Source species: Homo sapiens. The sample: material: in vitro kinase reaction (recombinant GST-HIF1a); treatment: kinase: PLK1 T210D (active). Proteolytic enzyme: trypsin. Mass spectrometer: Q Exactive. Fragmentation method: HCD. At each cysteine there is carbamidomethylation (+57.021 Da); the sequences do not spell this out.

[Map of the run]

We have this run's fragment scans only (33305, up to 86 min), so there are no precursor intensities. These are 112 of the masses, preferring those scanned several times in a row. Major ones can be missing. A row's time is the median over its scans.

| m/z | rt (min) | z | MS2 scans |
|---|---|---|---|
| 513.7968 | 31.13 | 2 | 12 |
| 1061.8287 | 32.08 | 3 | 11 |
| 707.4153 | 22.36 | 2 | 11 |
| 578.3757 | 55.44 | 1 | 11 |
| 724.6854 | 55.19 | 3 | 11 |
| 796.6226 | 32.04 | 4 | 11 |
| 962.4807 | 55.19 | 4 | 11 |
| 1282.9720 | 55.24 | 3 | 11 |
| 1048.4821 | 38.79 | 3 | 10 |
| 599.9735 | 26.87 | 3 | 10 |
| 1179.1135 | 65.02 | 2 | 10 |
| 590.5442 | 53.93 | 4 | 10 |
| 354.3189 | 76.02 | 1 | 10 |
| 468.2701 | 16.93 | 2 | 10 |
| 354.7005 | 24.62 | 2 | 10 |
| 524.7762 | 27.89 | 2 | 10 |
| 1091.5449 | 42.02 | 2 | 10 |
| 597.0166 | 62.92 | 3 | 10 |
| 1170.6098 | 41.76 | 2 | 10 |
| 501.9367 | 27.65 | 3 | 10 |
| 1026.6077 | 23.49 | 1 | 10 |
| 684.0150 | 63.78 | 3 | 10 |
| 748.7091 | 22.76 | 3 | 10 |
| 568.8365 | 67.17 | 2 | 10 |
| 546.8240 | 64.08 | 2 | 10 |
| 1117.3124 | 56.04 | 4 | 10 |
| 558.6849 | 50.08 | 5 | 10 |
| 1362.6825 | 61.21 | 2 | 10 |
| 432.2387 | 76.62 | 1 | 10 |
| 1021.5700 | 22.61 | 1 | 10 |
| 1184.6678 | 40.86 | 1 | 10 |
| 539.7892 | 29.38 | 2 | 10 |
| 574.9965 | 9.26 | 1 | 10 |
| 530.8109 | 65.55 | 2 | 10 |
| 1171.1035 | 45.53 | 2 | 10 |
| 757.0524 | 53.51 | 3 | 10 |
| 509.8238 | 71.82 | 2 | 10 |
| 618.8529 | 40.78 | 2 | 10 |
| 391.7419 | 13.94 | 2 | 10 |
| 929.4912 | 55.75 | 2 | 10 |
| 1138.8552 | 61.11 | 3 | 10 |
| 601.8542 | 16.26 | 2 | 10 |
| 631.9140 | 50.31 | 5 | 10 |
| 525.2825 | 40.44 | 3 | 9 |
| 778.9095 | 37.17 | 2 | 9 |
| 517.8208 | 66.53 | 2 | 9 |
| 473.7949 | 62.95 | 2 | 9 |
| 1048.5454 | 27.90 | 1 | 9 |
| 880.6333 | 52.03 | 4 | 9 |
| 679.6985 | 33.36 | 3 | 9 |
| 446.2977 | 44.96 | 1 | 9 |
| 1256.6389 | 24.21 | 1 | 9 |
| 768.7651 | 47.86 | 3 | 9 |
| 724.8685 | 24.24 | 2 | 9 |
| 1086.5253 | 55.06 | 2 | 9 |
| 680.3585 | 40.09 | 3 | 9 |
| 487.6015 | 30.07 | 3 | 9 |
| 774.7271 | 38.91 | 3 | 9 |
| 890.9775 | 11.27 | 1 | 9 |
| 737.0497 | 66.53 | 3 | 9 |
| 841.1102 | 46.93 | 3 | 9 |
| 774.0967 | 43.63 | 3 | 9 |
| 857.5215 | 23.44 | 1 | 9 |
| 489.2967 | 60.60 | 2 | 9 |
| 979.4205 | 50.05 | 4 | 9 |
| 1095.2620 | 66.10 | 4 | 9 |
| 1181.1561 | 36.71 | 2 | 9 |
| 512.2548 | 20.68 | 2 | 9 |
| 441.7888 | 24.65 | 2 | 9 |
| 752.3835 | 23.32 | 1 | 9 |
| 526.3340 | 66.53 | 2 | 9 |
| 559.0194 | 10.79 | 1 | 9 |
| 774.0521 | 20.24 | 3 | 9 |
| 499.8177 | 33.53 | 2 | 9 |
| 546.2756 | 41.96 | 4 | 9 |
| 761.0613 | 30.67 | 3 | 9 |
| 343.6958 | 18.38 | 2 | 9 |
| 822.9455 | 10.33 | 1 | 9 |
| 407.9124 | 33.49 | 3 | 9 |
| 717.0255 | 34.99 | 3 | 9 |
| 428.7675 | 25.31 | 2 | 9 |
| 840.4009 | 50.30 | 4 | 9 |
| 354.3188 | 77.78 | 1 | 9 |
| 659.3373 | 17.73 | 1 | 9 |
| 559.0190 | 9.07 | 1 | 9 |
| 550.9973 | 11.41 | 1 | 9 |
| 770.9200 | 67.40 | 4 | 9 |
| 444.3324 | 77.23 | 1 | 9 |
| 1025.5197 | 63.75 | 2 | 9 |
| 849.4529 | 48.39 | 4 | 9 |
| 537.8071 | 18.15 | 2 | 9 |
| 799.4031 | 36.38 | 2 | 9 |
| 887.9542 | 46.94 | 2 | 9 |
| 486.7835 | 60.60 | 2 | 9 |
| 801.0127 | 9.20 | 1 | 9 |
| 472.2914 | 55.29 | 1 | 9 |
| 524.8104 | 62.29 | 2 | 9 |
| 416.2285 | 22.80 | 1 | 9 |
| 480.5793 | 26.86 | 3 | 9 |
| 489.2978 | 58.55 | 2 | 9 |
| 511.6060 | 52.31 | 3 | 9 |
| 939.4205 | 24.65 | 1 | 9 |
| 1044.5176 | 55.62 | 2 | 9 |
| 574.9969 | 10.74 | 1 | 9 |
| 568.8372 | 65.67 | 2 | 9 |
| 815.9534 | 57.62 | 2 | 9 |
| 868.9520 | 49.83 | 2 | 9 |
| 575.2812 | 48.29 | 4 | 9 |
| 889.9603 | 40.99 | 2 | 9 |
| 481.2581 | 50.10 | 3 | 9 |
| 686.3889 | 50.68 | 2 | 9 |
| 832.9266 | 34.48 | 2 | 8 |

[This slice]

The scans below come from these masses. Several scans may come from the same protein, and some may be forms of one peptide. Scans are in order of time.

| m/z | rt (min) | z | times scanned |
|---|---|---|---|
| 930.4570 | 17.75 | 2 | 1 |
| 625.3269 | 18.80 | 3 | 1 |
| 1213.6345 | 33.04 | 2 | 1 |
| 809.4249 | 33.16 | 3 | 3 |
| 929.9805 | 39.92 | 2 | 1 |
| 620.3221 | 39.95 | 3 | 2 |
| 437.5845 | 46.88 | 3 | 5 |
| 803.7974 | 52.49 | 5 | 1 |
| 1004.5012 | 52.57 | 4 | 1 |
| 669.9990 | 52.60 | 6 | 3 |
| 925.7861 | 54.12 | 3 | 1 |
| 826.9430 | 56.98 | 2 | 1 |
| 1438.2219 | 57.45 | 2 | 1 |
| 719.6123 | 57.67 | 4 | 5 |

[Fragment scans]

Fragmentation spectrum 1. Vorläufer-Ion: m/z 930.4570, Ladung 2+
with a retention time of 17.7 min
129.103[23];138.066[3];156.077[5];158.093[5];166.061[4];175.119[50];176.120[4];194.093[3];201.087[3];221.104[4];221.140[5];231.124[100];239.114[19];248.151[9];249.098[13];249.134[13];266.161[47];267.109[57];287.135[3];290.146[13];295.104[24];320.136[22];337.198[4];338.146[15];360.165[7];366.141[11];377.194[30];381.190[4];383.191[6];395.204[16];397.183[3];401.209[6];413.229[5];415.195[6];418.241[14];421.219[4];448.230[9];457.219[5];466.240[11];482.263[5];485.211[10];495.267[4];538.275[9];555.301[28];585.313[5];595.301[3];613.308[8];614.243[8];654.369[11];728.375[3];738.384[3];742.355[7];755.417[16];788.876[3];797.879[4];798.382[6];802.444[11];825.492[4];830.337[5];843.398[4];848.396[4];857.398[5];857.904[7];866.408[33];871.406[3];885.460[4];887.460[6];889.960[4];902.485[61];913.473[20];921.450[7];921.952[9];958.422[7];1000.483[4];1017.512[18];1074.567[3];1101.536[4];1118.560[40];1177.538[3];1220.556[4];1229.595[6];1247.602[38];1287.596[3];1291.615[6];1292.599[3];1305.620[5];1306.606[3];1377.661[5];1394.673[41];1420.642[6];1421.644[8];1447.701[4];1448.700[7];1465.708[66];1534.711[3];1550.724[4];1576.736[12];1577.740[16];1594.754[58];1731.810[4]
Interpreted peaks:
ion	m/z
y(1)-NH3	158.093
y(1)	175.119
internal-EA	201.087
internal-HE-CO	239.114
b(2)-H2O	248.151
internal-HE-H2O	249.098
b(2)-NH3	249.134
b(2)	266.161
internal-HE	267.109
y(2)	290.146
internal-HEA-H2O	320.136
internal-HEA	338.146
b(3)-H2O	377.194
internal-HKD	381.190
b(3)	395.204
y(3)	418.241
b(4)-H2O	448.230
b(4)	466.240
internal-HEAF	485.211
y(4)-NH3	538.275
y(4)	555.301
a(5)	585.313
b(5)-H2O	595.301
b(5)	613.308
y(5)	654.369
y(6)-NH3	738.384
b(6)	742.355
y(6)	755.417
y(13)-H2O++	788.876
y(13)++	797.879
y(13)++ M+1	798.382
b(7)	843.398
y(14)-H2O++	857.398
y(14)-NH3++	857.904
y(14)++	866.408
y(7)-NH3	885.460
y(7)	902.485
p-H2O++	921.450
p-H2O++ M+1	921.952
b(8)	958.422
y(8)-NH3	1000.483
y(8)	1017.512
y(9)-NH3	1101.536
y(9)	1118.560
y(10)-H2O	1229.595
y(10)	1247.602
b(11)-H2O	1287.596
b(11)	1305.620
y(11)	1394.673
y(12)-H2O	1447.701
y(12)-H2O M+1	1448.700
y(12)	1465.708
y(13)-H2O	1576.736
y(13)-H2O M+1	1577.740
y(13)	1594.754
y(14)	1731.810
Leading candidate: KHEAFETDFTVHKDR [very strong, 99%]

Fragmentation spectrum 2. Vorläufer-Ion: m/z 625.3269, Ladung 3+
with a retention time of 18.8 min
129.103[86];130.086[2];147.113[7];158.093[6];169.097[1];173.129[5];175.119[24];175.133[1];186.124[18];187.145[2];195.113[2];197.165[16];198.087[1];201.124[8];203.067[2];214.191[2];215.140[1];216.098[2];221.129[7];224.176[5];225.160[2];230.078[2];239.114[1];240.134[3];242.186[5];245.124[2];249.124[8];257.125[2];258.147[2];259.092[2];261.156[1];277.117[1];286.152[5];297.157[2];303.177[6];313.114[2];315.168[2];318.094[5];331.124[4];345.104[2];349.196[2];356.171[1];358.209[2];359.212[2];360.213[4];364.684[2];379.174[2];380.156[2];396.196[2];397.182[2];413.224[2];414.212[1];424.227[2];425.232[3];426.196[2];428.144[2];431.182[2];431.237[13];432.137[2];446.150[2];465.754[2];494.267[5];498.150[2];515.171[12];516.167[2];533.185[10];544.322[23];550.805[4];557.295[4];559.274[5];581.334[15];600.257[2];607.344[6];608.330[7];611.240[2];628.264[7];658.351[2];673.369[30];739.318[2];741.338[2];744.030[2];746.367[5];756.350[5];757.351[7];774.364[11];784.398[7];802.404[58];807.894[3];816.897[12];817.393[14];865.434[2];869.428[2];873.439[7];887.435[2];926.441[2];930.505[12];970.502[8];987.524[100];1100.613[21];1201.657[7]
Interpreted peaks:
ion	m/z
y(1)-NH3	158.093
internal-LS-CO	173.129
y(1)	175.119
internal-GK	186.124
internal-TI-CO	187.145
internal-NT-H2O	198.087
internal-LS	201.124
internal-SD	203.067
a(2)	214.191
internal-TI	215.140
internal-NT	216.098
b(2)-H2O	224.176
b(2)-NH3	225.160
internal-DN	230.078
internal-KE-H2O	240.134
b(2)	242.186
internal-QQ	257.125
internal-KE	258.147
internal-EE	259.092
y(2)-NH3	286.152
internal-GKE-H2O	297.157
y(2)	303.177
internal-DNT-H2O	313.114
internal-GKE	315.168
internal-SDD	318.094
internal-DNT	331.124
internal-DDN	345.104
b(7)-NH3++	379.174
y(3)-H2O	413.224
y(3)-NH3	414.212
y(3)	431.237
internal-SDDN	432.137
internal-DDNT	446.150
y(7)++	465.754
y(8)++	494.267
y(4)	544.322
y(9)++	550.805
b(5)	559.274
y(11)++	658.351
y(5)	673.369
a(7)	746.367
b(7)-H2O	756.350
b(7)	774.364
y(6)-H2O	784.398
y(6)	802.404
y(14)-H2O++	807.894
y(14)++	816.897
y(14)++ M+1	817.393
b(8)-H2O	869.428
y(15)++	873.439
y(7)	930.505
y(8)-NH3	970.502
y(8)	987.524
y(9)	1100.613
y(10)	1201.657
Leading candidate: KLSDDNTIGKEEIQQR [very strong, 99%]

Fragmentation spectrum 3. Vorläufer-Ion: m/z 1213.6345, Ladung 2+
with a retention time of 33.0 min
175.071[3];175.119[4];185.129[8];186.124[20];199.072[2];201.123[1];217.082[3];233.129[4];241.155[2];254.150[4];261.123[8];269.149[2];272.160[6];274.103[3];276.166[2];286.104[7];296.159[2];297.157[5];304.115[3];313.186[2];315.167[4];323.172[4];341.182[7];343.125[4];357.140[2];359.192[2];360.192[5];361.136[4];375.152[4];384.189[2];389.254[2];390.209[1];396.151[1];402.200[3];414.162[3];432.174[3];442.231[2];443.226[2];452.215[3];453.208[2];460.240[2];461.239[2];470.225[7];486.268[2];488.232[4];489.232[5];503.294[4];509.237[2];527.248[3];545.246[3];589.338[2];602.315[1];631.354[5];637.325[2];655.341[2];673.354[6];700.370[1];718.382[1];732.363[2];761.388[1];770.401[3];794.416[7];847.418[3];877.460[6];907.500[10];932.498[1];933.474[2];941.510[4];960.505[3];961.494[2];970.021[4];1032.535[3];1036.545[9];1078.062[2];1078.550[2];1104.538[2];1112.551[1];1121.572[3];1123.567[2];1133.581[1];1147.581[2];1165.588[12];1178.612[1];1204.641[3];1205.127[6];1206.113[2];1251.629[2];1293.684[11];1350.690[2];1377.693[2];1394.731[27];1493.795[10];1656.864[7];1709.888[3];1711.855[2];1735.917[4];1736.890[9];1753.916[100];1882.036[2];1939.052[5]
Interpreted peaks:
ion	m/z
internal-SS	175.071
y(1)	175.119
b(2)	185.129
internal-GK	186.124
internal-SE-H2O	199.072
internal-LS	201.123
internal-SE	217.082
internal-PY-CO	233.129
b(3)-H2O	254.150
internal-PY	261.123
b(3)	272.160
internal-SEG	274.103
y(2)	276.166
internal-SSE-H2O	286.104
internal-EGK-H2O	297.157
internal-SSE	304.115
internal-EGK	315.167
b(4)-H2O	341.182
b(4)	359.192
internal-PYV	360.192
internal-SSEG	361.136
y(3)	389.254
internal-SEGK	402.200
a(5)	460.240
internal-PYVT	461.239
b(5)-H2O	470.225
y(4)-NH3	486.268
b(5)	488.232
y(4)	503.294
b(6)-H2O	527.248
internal-PYVTK	589.338
y(5)	631.354
b(7)-H2O	655.341
b(7)	673.354
internal-PYVTKE	718.382
b(8)	770.401
y(6)	794.416
y(14)++	877.460
y(7)	907.500
y(15)-H2O++	932.498
b(9)	933.474
y(15)++	941.510
y(16)++	970.021
b(10)	1032.535
y(8)	1036.545
y(18)++	1078.062
y(19)++	1121.572
b(11)	1133.581
y(9)-H2O	1147.581
y(9)	1165.588
p-H2O++	1204.641
p-NH3++	1205.127
y(10)	1293.684
y(11)-NH3	1377.693
y(11)	1394.731
y(12)	1493.795
y(13)	1656.864
y(14)-H2O	1735.917
y(14)-NH3	1736.890
y(14)	1753.916
y(16)	1939.052
Leading candidate: ALSSEGKPYVTKEELYQNLTR [very strong, 99%]

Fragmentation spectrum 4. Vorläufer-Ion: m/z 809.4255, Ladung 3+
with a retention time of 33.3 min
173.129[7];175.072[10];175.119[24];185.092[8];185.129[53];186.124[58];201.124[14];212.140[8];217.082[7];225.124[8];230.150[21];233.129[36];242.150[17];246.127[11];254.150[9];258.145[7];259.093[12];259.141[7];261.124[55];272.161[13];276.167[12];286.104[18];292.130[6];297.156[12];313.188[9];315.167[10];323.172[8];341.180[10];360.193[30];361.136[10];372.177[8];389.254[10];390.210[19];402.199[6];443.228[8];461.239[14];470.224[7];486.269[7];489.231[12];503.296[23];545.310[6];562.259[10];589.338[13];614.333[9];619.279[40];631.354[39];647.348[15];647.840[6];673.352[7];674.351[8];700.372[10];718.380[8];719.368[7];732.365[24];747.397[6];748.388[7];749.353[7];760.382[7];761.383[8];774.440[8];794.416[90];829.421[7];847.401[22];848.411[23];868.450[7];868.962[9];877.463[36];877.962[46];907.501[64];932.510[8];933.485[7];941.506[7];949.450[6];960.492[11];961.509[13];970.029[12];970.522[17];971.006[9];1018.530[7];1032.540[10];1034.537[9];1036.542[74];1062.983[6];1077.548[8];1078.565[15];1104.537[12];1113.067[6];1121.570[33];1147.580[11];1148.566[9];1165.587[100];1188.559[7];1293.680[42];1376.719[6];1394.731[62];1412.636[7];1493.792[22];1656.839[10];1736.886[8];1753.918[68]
The same neutral mass as scan 3, at another charge and at about the same time. The peaks in common include that scan's y(10), y(11), y(12), y(14), y(14)++, y(15)++, y(16)++ and y(19)++.
Interpreted peaks:
ion	m/z
internal-LS-CO	173.129
internal-SS	175.072
y(1)	175.119
b(2)	185.129
y(3)-H2O++	186.124
internal-LS	201.124
internal-TK-H2O	212.140
internal-SE	217.082
internal-TK	230.150
internal-PY-CO	233.129
b(3)-H2O	254.150
internal-KE	258.145
internal-EE	259.093
y(2)-NH3	259.141
internal-PY	261.124
b(3)	272.161
y(2)	276.167
internal-YQ	292.130
internal-EGK-H2O	297.156
internal-EGK	315.167
b(4)-H2O	341.180
internal-PYV	360.193
internal-SSEG	361.136
internal-EEL	372.177
y(3)	389.254
internal-SEGK	402.199
internal-PYVT	461.239
b(5)-H2O	470.224
y(4)-NH3	486.269
y(4)	503.296
internal-PYVTK	589.338
y(5)-NH3	614.333
y(5)	631.354
y(10)++	647.348
b(7)	673.352
internal-PYVTKE	718.380
y(12)++	747.397
b(14)++	760.382
y(6)	794.416
y(14)-H2O++	868.450
y(14)++	877.463
y(14)++ M+1	877.962
y(7)	907.501
y(15)-H2O++	932.510
y(15)++	941.506
y(16)-NH3++	961.509
y(16)++	970.029
y(8)-H2O	1018.530
b(10)	1032.540
y(17)++	1034.537
y(8)	1036.542
y(19)-NH3++	1113.067
y(19)++	1121.570
y(9)-H2O	1147.580
y(9)-NH3	1148.566
y(9)	1165.587
y(10)	1293.680
y(11)-H2O	1376.719
y(11)	1394.731
y(12)	1493.792
y(14)-NH3	1736.886
y(14)	1753.918
Leading candidate: ALSSEGKPYVTKEELYQNLTR [very strong, 99%]

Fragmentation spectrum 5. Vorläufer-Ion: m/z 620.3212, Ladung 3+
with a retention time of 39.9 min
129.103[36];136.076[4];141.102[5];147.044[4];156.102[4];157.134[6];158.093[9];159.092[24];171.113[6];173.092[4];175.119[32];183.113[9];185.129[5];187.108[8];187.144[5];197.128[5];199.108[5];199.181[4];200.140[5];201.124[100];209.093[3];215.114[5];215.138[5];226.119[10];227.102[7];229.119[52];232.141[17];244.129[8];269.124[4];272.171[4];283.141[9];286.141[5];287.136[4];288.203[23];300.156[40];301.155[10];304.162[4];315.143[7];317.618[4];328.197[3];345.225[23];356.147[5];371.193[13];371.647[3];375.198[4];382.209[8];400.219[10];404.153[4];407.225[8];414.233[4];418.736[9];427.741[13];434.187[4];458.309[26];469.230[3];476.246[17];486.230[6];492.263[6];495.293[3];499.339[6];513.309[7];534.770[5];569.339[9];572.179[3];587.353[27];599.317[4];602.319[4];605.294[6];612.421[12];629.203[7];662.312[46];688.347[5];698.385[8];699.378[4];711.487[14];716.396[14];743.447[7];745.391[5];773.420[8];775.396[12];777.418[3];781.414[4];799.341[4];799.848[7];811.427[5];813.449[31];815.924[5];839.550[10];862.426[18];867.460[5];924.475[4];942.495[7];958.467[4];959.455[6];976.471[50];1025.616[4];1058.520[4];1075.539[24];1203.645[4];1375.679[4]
Interpreted peaks:
ion	m/z
internal-LA-CO	157.134
y(1)-NH3	158.093
internal-LG	171.113
internal-TA	173.092
y(1)	175.119
internal-LA	185.129
a(2)	201.124
b(2)	229.119
internal-DK	244.129
internal-LGD	286.141
y(2)-NH3	287.136
b(3)	300.156
y(2)	304.162
b(4)	371.193
y(3)	375.198
internal-GDKV	400.219
internal-LGDK	414.233
y(4)	476.246
y(11)++	602.319
y(5)	605.294
y(6)	662.312
y(13)++	688.347
y(7)	775.396
y(16)++	815.924
y(8)	862.426
y(9)-H2O	958.467
y(9)	976.471
y(10)-NH3	1058.520
y(10)	1075.539
y(11)	1203.645
y(13)	1375.679
Leading candidate: DLAALGDKVNSLGETAER [very strong, 99%]

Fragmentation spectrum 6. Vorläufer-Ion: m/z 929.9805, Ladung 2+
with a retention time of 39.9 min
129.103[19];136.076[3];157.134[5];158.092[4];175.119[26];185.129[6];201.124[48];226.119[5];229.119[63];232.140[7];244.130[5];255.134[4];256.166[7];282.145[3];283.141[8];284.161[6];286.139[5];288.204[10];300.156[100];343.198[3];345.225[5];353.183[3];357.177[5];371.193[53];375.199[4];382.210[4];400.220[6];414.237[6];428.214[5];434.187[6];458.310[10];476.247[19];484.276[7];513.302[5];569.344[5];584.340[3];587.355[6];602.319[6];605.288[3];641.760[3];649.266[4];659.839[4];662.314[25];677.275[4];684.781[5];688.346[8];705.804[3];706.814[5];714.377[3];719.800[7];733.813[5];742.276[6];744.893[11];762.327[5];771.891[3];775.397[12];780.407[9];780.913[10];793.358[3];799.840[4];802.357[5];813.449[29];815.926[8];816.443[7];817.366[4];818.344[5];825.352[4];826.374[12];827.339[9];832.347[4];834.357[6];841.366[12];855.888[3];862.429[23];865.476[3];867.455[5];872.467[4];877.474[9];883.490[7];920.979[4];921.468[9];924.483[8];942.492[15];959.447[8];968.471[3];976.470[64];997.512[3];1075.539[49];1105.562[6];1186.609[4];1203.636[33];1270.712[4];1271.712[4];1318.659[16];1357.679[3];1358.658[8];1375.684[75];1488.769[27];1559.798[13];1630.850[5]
The same neutral mass as scan 5, in a different charge state and at about the same time. The peaks in common include that scan's y(8), y(9), y(10), y(11), y(11)++, y(13), y(13)++ and y(16)++.
Interpreted peaks:
ion	m/z
internal-LA-CO	157.134
y(1)-NH3	158.092
y(1)	175.119
internal-LA	185.129
a(2)	201.124
b(2)	229.119
internal-DK	244.130
internal-LAA	256.166
b(3)-H2O	282.145
internal-LGD	286.139
b(3)	300.156
a(4)	343.198
b(4)-H2O	353.183
internal-ALGD	357.177
b(4)	371.193
y(3)	375.199
internal-GDKV	400.220
internal-LGDK	414.237
y(4)	476.247
b(5)	484.276
y(11)++	602.319
y(5)	605.288
y(12)++	659.839
y(6)	662.314
y(13)++	688.346
y(14)++	744.893
y(15)-NH3++	771.891
y(7)	775.397
y(15)++	780.407
y(15)++ M+1	780.913
y(16)++	815.926
y(8)	862.429
b(9)-H2O	865.476
y(17)++	872.467
b(9)	883.490
p-H2O++	920.979
p-NH3++	921.468
y(9)-NH3	959.447
y(9)	976.470
y(10)	1075.539
y(11)-NH3	1186.609
y(11)	1203.636
y(12)	1318.659
y(13)-H2O	1357.679
y(13)-NH3	1358.658
y(13)	1375.684
y(14)	1488.769
y(15)	1559.798
y(16)	1630.850
Leading candidate: DLAALGDKVNSLGETAER [very strong, 99%]

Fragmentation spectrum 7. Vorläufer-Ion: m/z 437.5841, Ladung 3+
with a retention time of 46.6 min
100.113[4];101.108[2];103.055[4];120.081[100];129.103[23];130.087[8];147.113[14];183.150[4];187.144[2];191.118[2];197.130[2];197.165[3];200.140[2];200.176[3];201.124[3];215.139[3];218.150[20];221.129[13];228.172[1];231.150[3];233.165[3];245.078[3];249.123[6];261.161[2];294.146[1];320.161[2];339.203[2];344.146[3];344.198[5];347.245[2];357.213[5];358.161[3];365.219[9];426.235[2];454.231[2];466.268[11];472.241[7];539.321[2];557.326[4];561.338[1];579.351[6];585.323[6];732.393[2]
Interpreted peaks:
ion	m/z
a(1)	101.108
Imm-F	120.081
y(1)-H2O	129.103
y(1)-NH3	130.087
y(1)	147.113
internal-LT-CO	187.144
internal-LT-H2O	197.130
y(2)-H2O	200.140
a(2)	200.176
y(2)-NH3	201.124
internal-LT	215.139
y(2)	218.150
internal-TF-CO	221.129
b(2)	228.172
internal-LF-CO	233.165
internal-ED	245.078
internal-TF	249.123
internal-LF	261.161
internal-TFA	320.161
b(3)-H2O	339.203
internal-VED	344.146
b(3)	357.213
internal-EDL	358.161
y(3)	365.219
b(4)-H2O	454.231
y(4)	466.268
b(4)	472.241
a(5)	557.326
y(5)-H2O	561.338
y(5)	579.351
b(5)	585.323
b(6)	732.393
Leading candidate: KVEDLFLTFAK [very strong, 99%]

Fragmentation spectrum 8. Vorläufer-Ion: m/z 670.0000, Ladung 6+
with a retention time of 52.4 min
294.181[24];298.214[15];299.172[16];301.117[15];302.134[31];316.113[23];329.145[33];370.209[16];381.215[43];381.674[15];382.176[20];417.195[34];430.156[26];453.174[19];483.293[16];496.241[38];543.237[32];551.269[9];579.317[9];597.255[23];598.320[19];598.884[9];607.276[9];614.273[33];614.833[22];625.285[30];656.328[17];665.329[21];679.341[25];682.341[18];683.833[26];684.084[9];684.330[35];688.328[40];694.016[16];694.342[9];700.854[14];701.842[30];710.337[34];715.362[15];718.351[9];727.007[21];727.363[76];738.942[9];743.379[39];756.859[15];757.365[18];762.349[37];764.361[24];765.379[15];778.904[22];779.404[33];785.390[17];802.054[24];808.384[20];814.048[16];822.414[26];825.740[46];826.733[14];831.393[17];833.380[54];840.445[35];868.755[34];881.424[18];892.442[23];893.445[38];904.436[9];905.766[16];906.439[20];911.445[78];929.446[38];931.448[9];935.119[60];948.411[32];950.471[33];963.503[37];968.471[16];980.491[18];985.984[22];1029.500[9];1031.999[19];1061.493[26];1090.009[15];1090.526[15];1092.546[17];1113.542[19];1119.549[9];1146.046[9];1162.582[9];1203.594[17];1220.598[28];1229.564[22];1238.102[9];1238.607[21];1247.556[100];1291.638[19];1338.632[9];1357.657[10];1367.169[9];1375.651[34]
Interpreted peaks:
ion	m/z
y(2)	294.181
b(3)	298.214
internal-INA	299.172
internal-NAD	301.117
internal-SDV	302.134
internal-ADE	316.113
internal-AGAE	329.145
y(3)	381.215
y(6)++	381.674
y(7)++	417.195
internal-NADE	430.156
internal-DAHE	453.174
b(5)	483.293
y(4)	496.241
internal-RHQE	551.269
b(6)	598.320
y(5)-H2O	607.276
y(5)	625.285
y(12)++	688.328
b(7)-NH3	710.337
b(7)	727.363
y(13)++	756.859
y(13)++ M+1	757.365
y(6)	762.349
y(19)+++	764.361
y(20)+++	802.054
y(21)+++	825.740
y(7)	833.380
b(8)	840.445
y(22)+++	868.755
y(23)+++	892.442
y(24)+++	911.445
y(25)+++	935.119
y(8)	948.411
y(17)++	1031.999
y(9)	1061.493
b(11)	1113.542
y(19)++	1146.046
y(21)++	1238.102
y(21)++ M+1	1238.607
y(11)	1247.556
y(12)-H2O	1357.657
y(12)	1375.651
Leading candidate: ALINADELASDVAGAEALLDRHQEHKGEIDAHEDSFK [very strong, 99%]

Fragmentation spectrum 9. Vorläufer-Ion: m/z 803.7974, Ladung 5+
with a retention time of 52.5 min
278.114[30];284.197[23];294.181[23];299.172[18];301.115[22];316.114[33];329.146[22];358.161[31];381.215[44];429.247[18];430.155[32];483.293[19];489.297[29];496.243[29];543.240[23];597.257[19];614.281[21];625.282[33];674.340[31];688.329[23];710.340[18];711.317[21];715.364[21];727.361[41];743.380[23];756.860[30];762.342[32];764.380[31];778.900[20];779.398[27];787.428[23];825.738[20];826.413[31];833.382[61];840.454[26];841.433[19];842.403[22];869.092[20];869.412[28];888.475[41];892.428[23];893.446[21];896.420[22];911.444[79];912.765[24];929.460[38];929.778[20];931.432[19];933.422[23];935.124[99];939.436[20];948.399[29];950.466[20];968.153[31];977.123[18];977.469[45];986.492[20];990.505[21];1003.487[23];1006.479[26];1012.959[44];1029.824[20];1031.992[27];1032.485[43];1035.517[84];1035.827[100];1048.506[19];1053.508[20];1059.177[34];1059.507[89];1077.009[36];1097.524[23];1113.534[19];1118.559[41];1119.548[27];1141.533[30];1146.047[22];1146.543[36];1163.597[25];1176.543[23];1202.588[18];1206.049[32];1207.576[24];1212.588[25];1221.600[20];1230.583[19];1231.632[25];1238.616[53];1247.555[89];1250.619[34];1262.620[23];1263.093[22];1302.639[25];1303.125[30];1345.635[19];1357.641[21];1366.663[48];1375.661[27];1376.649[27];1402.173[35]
Same neutral mass as scan 8, at another charge and at about the same time. Shared peaks include scan 8's y(12)++, y(13)++, y(17)++, y(19)++, y(21)+++, y(23)+++, y(24)+++ and y(25)+++.
Interpreted peaks:
ion	m/z
y(2)	294.181
internal-INA	299.172
internal-NAD	301.115
internal-ADE	316.114
internal-AGAE	329.146
internal-DEL	358.161
y(3)	381.215
internal-NADE	430.155
b(5)	483.293
y(4)	496.243
y(5)	625.282
y(12)++	688.329
b(7)-NH3	710.340
b(7)	727.361
y(13)++	756.860
y(6)	762.342
y(19)+++	764.380
y(21)+++	825.738
y(7)	833.382
b(8)	840.454
y(23)+++	892.428
y(24)+++	911.444
y(25)+++	935.124
y(8)	948.399
y(26)+++	968.153
y(27)+++	1006.479
y(17)++	1031.992
y(17)++ M+1	1032.485
y(29)+++	1059.177
y(29)+++ M+1	1059.507
b(11)	1113.534
y(19)++	1146.047
y(19)++ M+1	1146.543
y(20)++	1202.588
y(11)	1247.555
y(22)++	1302.639
y(12)-H2O	1357.641
y(24)++	1366.663
y(12)	1375.661
y(25)++	1402.173
Leading candidate: ALINADELASDVAGAEALLDRHQEHKGEIDAHEDSFK [very strong, 99%]

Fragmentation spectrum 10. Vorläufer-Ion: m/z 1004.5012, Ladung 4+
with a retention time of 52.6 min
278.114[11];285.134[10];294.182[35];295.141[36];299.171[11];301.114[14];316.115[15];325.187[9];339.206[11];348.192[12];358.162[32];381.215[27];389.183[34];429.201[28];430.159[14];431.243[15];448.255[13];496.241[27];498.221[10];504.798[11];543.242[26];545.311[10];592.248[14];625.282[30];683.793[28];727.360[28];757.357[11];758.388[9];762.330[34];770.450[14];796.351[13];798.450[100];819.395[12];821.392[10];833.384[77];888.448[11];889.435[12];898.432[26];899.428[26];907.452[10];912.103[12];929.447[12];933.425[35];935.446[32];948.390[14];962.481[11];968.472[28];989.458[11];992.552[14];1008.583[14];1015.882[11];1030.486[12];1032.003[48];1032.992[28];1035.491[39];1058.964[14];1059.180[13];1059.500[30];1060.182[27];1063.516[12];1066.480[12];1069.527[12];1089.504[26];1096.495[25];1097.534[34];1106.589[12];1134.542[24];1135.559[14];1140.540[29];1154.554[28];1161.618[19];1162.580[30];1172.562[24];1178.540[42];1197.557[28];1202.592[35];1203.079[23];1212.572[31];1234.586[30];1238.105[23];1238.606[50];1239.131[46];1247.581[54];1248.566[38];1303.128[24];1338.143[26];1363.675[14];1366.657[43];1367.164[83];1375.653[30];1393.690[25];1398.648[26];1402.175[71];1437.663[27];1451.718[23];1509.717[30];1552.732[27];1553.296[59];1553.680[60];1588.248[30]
The same neutral mass as scan 8, at another charge and at about the same time. Shared peaks include that scan's y(3), y(4), y(5), y(7), y(8), y(12), y(17)++ and y(21)++.
Interpreted peaks:
ion	m/z
y(2)	294.182
internal-INA	299.171
internal-NAD	301.114
internal-ADE	316.115
internal-DEL	358.162
y(3)	381.215
internal-ADEL	429.201
internal-NADE	430.159
y(4)	496.241
y(5)	625.282
b(7)	727.360
y(6)	762.330
y(14)++	821.392
y(7)	833.384
y(8)	948.390
y(17)++	1032.003
y(28)+++	1035.491
y(29)+++	1059.180
y(18)++	1089.504
b(11)-NH3	1096.495
y(20)++	1202.592
y(21)++	1238.105
y(21)++ M+1	1238.606
y(23)++	1338.143
y(24)++	1366.657
y(24)++ M+1	1367.164
y(12)	1375.653
b(15)-H2O	1393.690
y(25)++	1402.175
y(26)++	1451.718
y(28)++	1552.732
y(29)++	1588.248
Leading candidate: ALINADELASDVAGAEALLDRHQEHKGEIDAHEDSFK [strong, 90%]

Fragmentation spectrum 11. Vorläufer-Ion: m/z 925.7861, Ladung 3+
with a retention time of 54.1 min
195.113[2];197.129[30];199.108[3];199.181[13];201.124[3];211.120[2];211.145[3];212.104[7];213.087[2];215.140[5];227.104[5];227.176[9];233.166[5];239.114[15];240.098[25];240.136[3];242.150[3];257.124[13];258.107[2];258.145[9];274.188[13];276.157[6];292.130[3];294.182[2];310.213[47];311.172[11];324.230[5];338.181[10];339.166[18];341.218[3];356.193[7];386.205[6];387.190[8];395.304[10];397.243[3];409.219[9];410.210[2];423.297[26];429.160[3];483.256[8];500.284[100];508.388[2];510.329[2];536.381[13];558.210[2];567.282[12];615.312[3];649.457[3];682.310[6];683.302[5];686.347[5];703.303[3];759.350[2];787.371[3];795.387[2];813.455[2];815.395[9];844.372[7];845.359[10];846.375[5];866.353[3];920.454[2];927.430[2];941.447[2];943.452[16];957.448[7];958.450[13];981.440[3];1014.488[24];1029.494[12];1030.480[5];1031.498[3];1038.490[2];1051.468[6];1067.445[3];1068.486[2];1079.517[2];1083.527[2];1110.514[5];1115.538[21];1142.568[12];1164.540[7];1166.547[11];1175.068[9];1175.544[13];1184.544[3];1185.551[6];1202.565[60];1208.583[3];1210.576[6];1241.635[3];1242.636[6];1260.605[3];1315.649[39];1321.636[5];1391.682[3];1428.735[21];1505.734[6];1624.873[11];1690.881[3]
Interpreted peaks:
ion	m/z
b(2)-H2O	239.114
b(2)-NH3	240.098
b(2)	257.124
y(2)-H2O	258.145
y(2)	276.157
b(3)-H2O	338.181
b(3)-NH3	339.166
b(3)	356.193
y(3)-H2O	386.205
y(3)-NH3	387.190
b(4)-H2O	409.219
b(4)-NH3	410.210
internal-PTDD	429.160
y(4)	567.282
y(5)	682.310
b(14)-NH3++	759.350
y(6)	845.359
y(7)	958.450
y(8)	1029.494
b(10)-H2O	1067.445
y(9)	1142.568
y(20)-NH3++	1166.547
y(20)++	1175.068
y(21)++	1210.576
y(10)	1241.635
y(23)-NH3++	1315.649
y(12)	1505.734
y(14)	1690.881
Leading candidate: QQVAPTDDETGKELVLALYDYQEK plus a sodium ion in place of a proton (+21.982 Da), site not determined [strong, 90%]

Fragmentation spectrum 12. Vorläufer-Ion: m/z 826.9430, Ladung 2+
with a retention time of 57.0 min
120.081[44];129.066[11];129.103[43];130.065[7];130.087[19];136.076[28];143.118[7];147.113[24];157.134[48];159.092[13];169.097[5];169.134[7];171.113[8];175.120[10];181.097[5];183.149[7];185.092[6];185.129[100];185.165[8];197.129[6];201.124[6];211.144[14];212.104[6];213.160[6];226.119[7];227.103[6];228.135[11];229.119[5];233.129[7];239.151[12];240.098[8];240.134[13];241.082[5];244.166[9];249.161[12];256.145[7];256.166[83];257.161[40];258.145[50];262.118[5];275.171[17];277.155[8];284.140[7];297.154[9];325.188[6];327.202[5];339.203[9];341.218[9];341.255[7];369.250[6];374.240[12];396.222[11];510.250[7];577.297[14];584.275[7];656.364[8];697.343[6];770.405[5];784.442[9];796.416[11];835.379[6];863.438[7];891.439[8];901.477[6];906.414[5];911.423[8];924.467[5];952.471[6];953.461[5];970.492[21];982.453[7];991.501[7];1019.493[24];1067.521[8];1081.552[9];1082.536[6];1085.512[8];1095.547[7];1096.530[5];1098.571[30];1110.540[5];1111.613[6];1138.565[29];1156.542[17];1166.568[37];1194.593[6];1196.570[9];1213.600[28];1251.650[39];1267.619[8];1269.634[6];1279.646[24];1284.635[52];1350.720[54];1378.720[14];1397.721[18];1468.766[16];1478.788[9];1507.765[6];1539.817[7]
Interpreted peaks:
ion	m/z
Imm-F	120.081
y(1)-H2O	129.103
y(1)-NH3	130.087
y(1)	147.113
a(2)	157.134
Imm-W	159.092
b(2)	185.129
internal-LV-CO	185.165
internal-LV	213.160
internal-VQ	228.135
b(3)	256.166
y(2)-H2O	257.161
y(2)-NH3	258.145
y(2)	275.171
internal-AALA	327.202
internal-LVQ	341.218
a(4)	341.255
b(4)	369.250
y(3)	374.240
b(6)	577.297
y(13)++	770.405
a(8)	863.438
b(8)	891.439
a(9)	991.501
b(9)	1019.493
a(10)	1138.565
b(10)	1166.568
y(9)-NH3	1196.570
y(9)	1213.600
a(11)	1251.650
y(10)-NH3	1267.619
b(11)	1279.646
y(10)	1284.635
a(12)	1350.720
b(12)	1378.720
y(11)	1397.721
y(12)	1468.766
Leading candidate: LAALADQWQFLVQK with a sodium ion in place of a proton (+21.982 Da) (unlocalised) [strong, 90%]

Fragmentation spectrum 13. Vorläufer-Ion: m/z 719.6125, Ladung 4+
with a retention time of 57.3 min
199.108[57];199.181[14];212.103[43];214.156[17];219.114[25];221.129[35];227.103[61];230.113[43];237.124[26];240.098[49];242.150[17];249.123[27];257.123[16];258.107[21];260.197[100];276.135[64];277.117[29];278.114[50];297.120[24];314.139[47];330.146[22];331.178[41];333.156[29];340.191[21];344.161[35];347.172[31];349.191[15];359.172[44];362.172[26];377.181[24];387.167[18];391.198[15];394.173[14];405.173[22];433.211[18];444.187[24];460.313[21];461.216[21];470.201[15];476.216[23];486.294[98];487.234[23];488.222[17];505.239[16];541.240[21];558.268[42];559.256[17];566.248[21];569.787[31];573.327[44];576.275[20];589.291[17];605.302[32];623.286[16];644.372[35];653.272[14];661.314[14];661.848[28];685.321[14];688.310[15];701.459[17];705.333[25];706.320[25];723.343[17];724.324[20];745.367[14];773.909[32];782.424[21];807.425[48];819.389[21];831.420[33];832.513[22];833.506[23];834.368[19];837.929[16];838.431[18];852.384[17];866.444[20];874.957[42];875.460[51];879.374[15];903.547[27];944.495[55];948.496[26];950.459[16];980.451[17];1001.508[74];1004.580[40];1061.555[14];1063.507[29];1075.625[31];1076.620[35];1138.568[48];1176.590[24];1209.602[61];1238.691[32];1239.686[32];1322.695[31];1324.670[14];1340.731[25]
Interpreted peaks:
ion	m/z
internal-PE-CO	199.108
b(3)-H2O	212.103
internal-QL-CO	214.156
internal-AF	219.114
internal-TF-CO	221.129
internal-PE	227.103
b(3)	230.113
internal-EQ-H2O	240.098
internal-QL	242.150
internal-TF	249.123
internal-QQ	257.123
internal-EQ	258.107
y(2)	260.197
internal-FQ	276.135
internal-FE	277.117
internal-QFG	333.156
internal-FQA	347.172
a(4)	349.191
b(4)-H2O	359.172
b(4)	377.181
internal-QFGQ	461.216
internal-QAFE	476.216
y(4)	486.294
b(5)-H2O	487.234
b(5)-NH3	488.222
b(5)	505.239
b(6)-H2O	558.268
b(6)-NH3	559.256
y(10)++	569.787
y(5)	573.327
b(6)	576.275
y(11)++	605.302
y(6)	644.372
y(12)++	661.848
b(7)-H2O	705.333
b(7)-NH3	706.320
b(7)	723.343
y(14)-NH3++	773.909
y(14)++	782.424
y(7)	807.425
b(8)-H2O	834.368
y(15)-NH3++	837.929
y(15)-NH3++ M+1	838.431
b(8)	852.384
y(16)-NH3++	866.444
y(16)++	874.957
y(16)++ M+1	875.460
y(8)	944.495
y(17)++	948.496
b(9)	980.451
y(9)	1001.508
y(10)	1138.568
y(11)	1209.602
y(12)	1322.695
Leading candidate: AGTFQAFEQFGQQLLAHGHYASPEIK [very strong, 99%]

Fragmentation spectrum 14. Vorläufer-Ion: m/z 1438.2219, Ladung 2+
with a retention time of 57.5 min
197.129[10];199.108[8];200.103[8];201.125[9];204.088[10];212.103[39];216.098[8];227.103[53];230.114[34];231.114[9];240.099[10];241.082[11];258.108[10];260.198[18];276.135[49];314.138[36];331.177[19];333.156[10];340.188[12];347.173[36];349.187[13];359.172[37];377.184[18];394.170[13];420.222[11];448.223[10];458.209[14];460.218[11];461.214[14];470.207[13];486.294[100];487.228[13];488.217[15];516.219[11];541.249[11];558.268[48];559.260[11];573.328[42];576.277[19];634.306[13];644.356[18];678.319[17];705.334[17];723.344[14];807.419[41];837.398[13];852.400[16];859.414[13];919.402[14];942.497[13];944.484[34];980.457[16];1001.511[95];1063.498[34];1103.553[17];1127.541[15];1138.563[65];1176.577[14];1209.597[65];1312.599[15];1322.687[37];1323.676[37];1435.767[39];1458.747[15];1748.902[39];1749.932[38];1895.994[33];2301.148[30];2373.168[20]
Same neutral mass as scan 13, at another charge and at about the same time. Shared peaks include scan 13's y(4), y(5), y(7), y(8), y(9), y(10), y(11) and y(12).
Interpreted peaks:
ion	m/z
internal-PE-CO	199.108
internal-QA	200.103
b(3)-H2O	212.103
internal-PE	227.103
b(3)	230.114
internal-EQ-H2O	240.099
internal-EQ	258.108
y(2)	260.198
internal-FQ	276.135
internal-SPE	314.138
internal-QFG	333.156
internal-PEI	340.188
internal-FQA	347.173
a(4)	349.187
b(4)-H2O	359.172
b(4)	377.184
internal-TFQA	448.223
internal-QFGQ	461.214
y(4)	486.294
b(5)-H2O	487.228
b(5)-NH3	488.217
b(6)-H2O	558.268
b(6)-NH3	559.260
y(5)	573.328
b(6)	576.277
y(6)	644.356
b(7)-H2O	705.334
b(7)	723.344
y(7)	807.419
b(8)	852.400
y(8)	944.484
b(9)	980.457
y(9)	1001.511
y(10)	1138.563
y(11)	1209.597
b(12)	1312.599
y(12)	1322.687
y(23)++	1323.676
y(13)	1435.767
y(16)	1748.902
y(17)	1895.994
Leading candidate: AGTFQAFEQFGQQLLAHGHYASPEIK [very strong, 99%]

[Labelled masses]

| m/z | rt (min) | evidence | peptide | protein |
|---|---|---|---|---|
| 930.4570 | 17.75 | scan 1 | KHEAFETDFTVHKDR | SPTAN1 |
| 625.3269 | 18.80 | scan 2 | KLSDDNTIGKEEIQQR | SPTAN1 |
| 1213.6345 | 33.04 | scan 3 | ALSSEGKPYVTKEELYQNLTR | SPTAN1 |
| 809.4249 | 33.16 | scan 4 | ALSSEGKPYVTKEELYQNLTR | SPTAN1 |
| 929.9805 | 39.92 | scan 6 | DLAALGDKVNSLGETAER | SPTAN1 |
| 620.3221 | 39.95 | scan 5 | DLAALGDKVNSLGETAER | SPTAN1 |
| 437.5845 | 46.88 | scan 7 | KVEDLFLTFAK | SPTAN1 |
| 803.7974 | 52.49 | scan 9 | ALINADELASDVAGAEALLDRHQEHKGEIDAHEDSFK | SPTAN1 |
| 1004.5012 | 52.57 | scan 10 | ALINADELASDVAGAEALLDRHQEHKGEIDAHEDSFK | SPTAN1 |
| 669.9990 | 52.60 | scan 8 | ALINADELASDVAGAEALLDRHQEHKGEIDAHEDSFK | SPTAN1 |
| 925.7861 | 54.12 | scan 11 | QQVAPTDDETGKELVLALYDYQEK + a sodium ion in place of a proton (+21.982 Da) (site open) | SPTAN1 |
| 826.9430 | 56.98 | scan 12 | LAALADQWQFLVQK with a sodium ion in place of a proton (+21.982 Da) (unlocalised) | SPTAN1 |
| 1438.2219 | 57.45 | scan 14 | AGTFQAFEQFGQQLLAHGHYASPEIK | SPTAN1 |
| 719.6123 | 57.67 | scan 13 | AGTFQAFEQFGQQLLAHGHYASPEIK | SPTAN1 |

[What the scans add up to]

- Scans 1, 2, 3, 4, 5, 6, 7, 8, 9, 10, 11, 12, 13 and 14: 9 peptides of Spectrin alpha chain, non-erythrocytic 1 (SPTAN1, Q13813). These scans cover residues 382-418, 958-981, 1281-1298, 1392-1417, 1633-1646, 1829-1844, 1911-1925, 2088-2098 and 2415-2435 of its 2472 residues.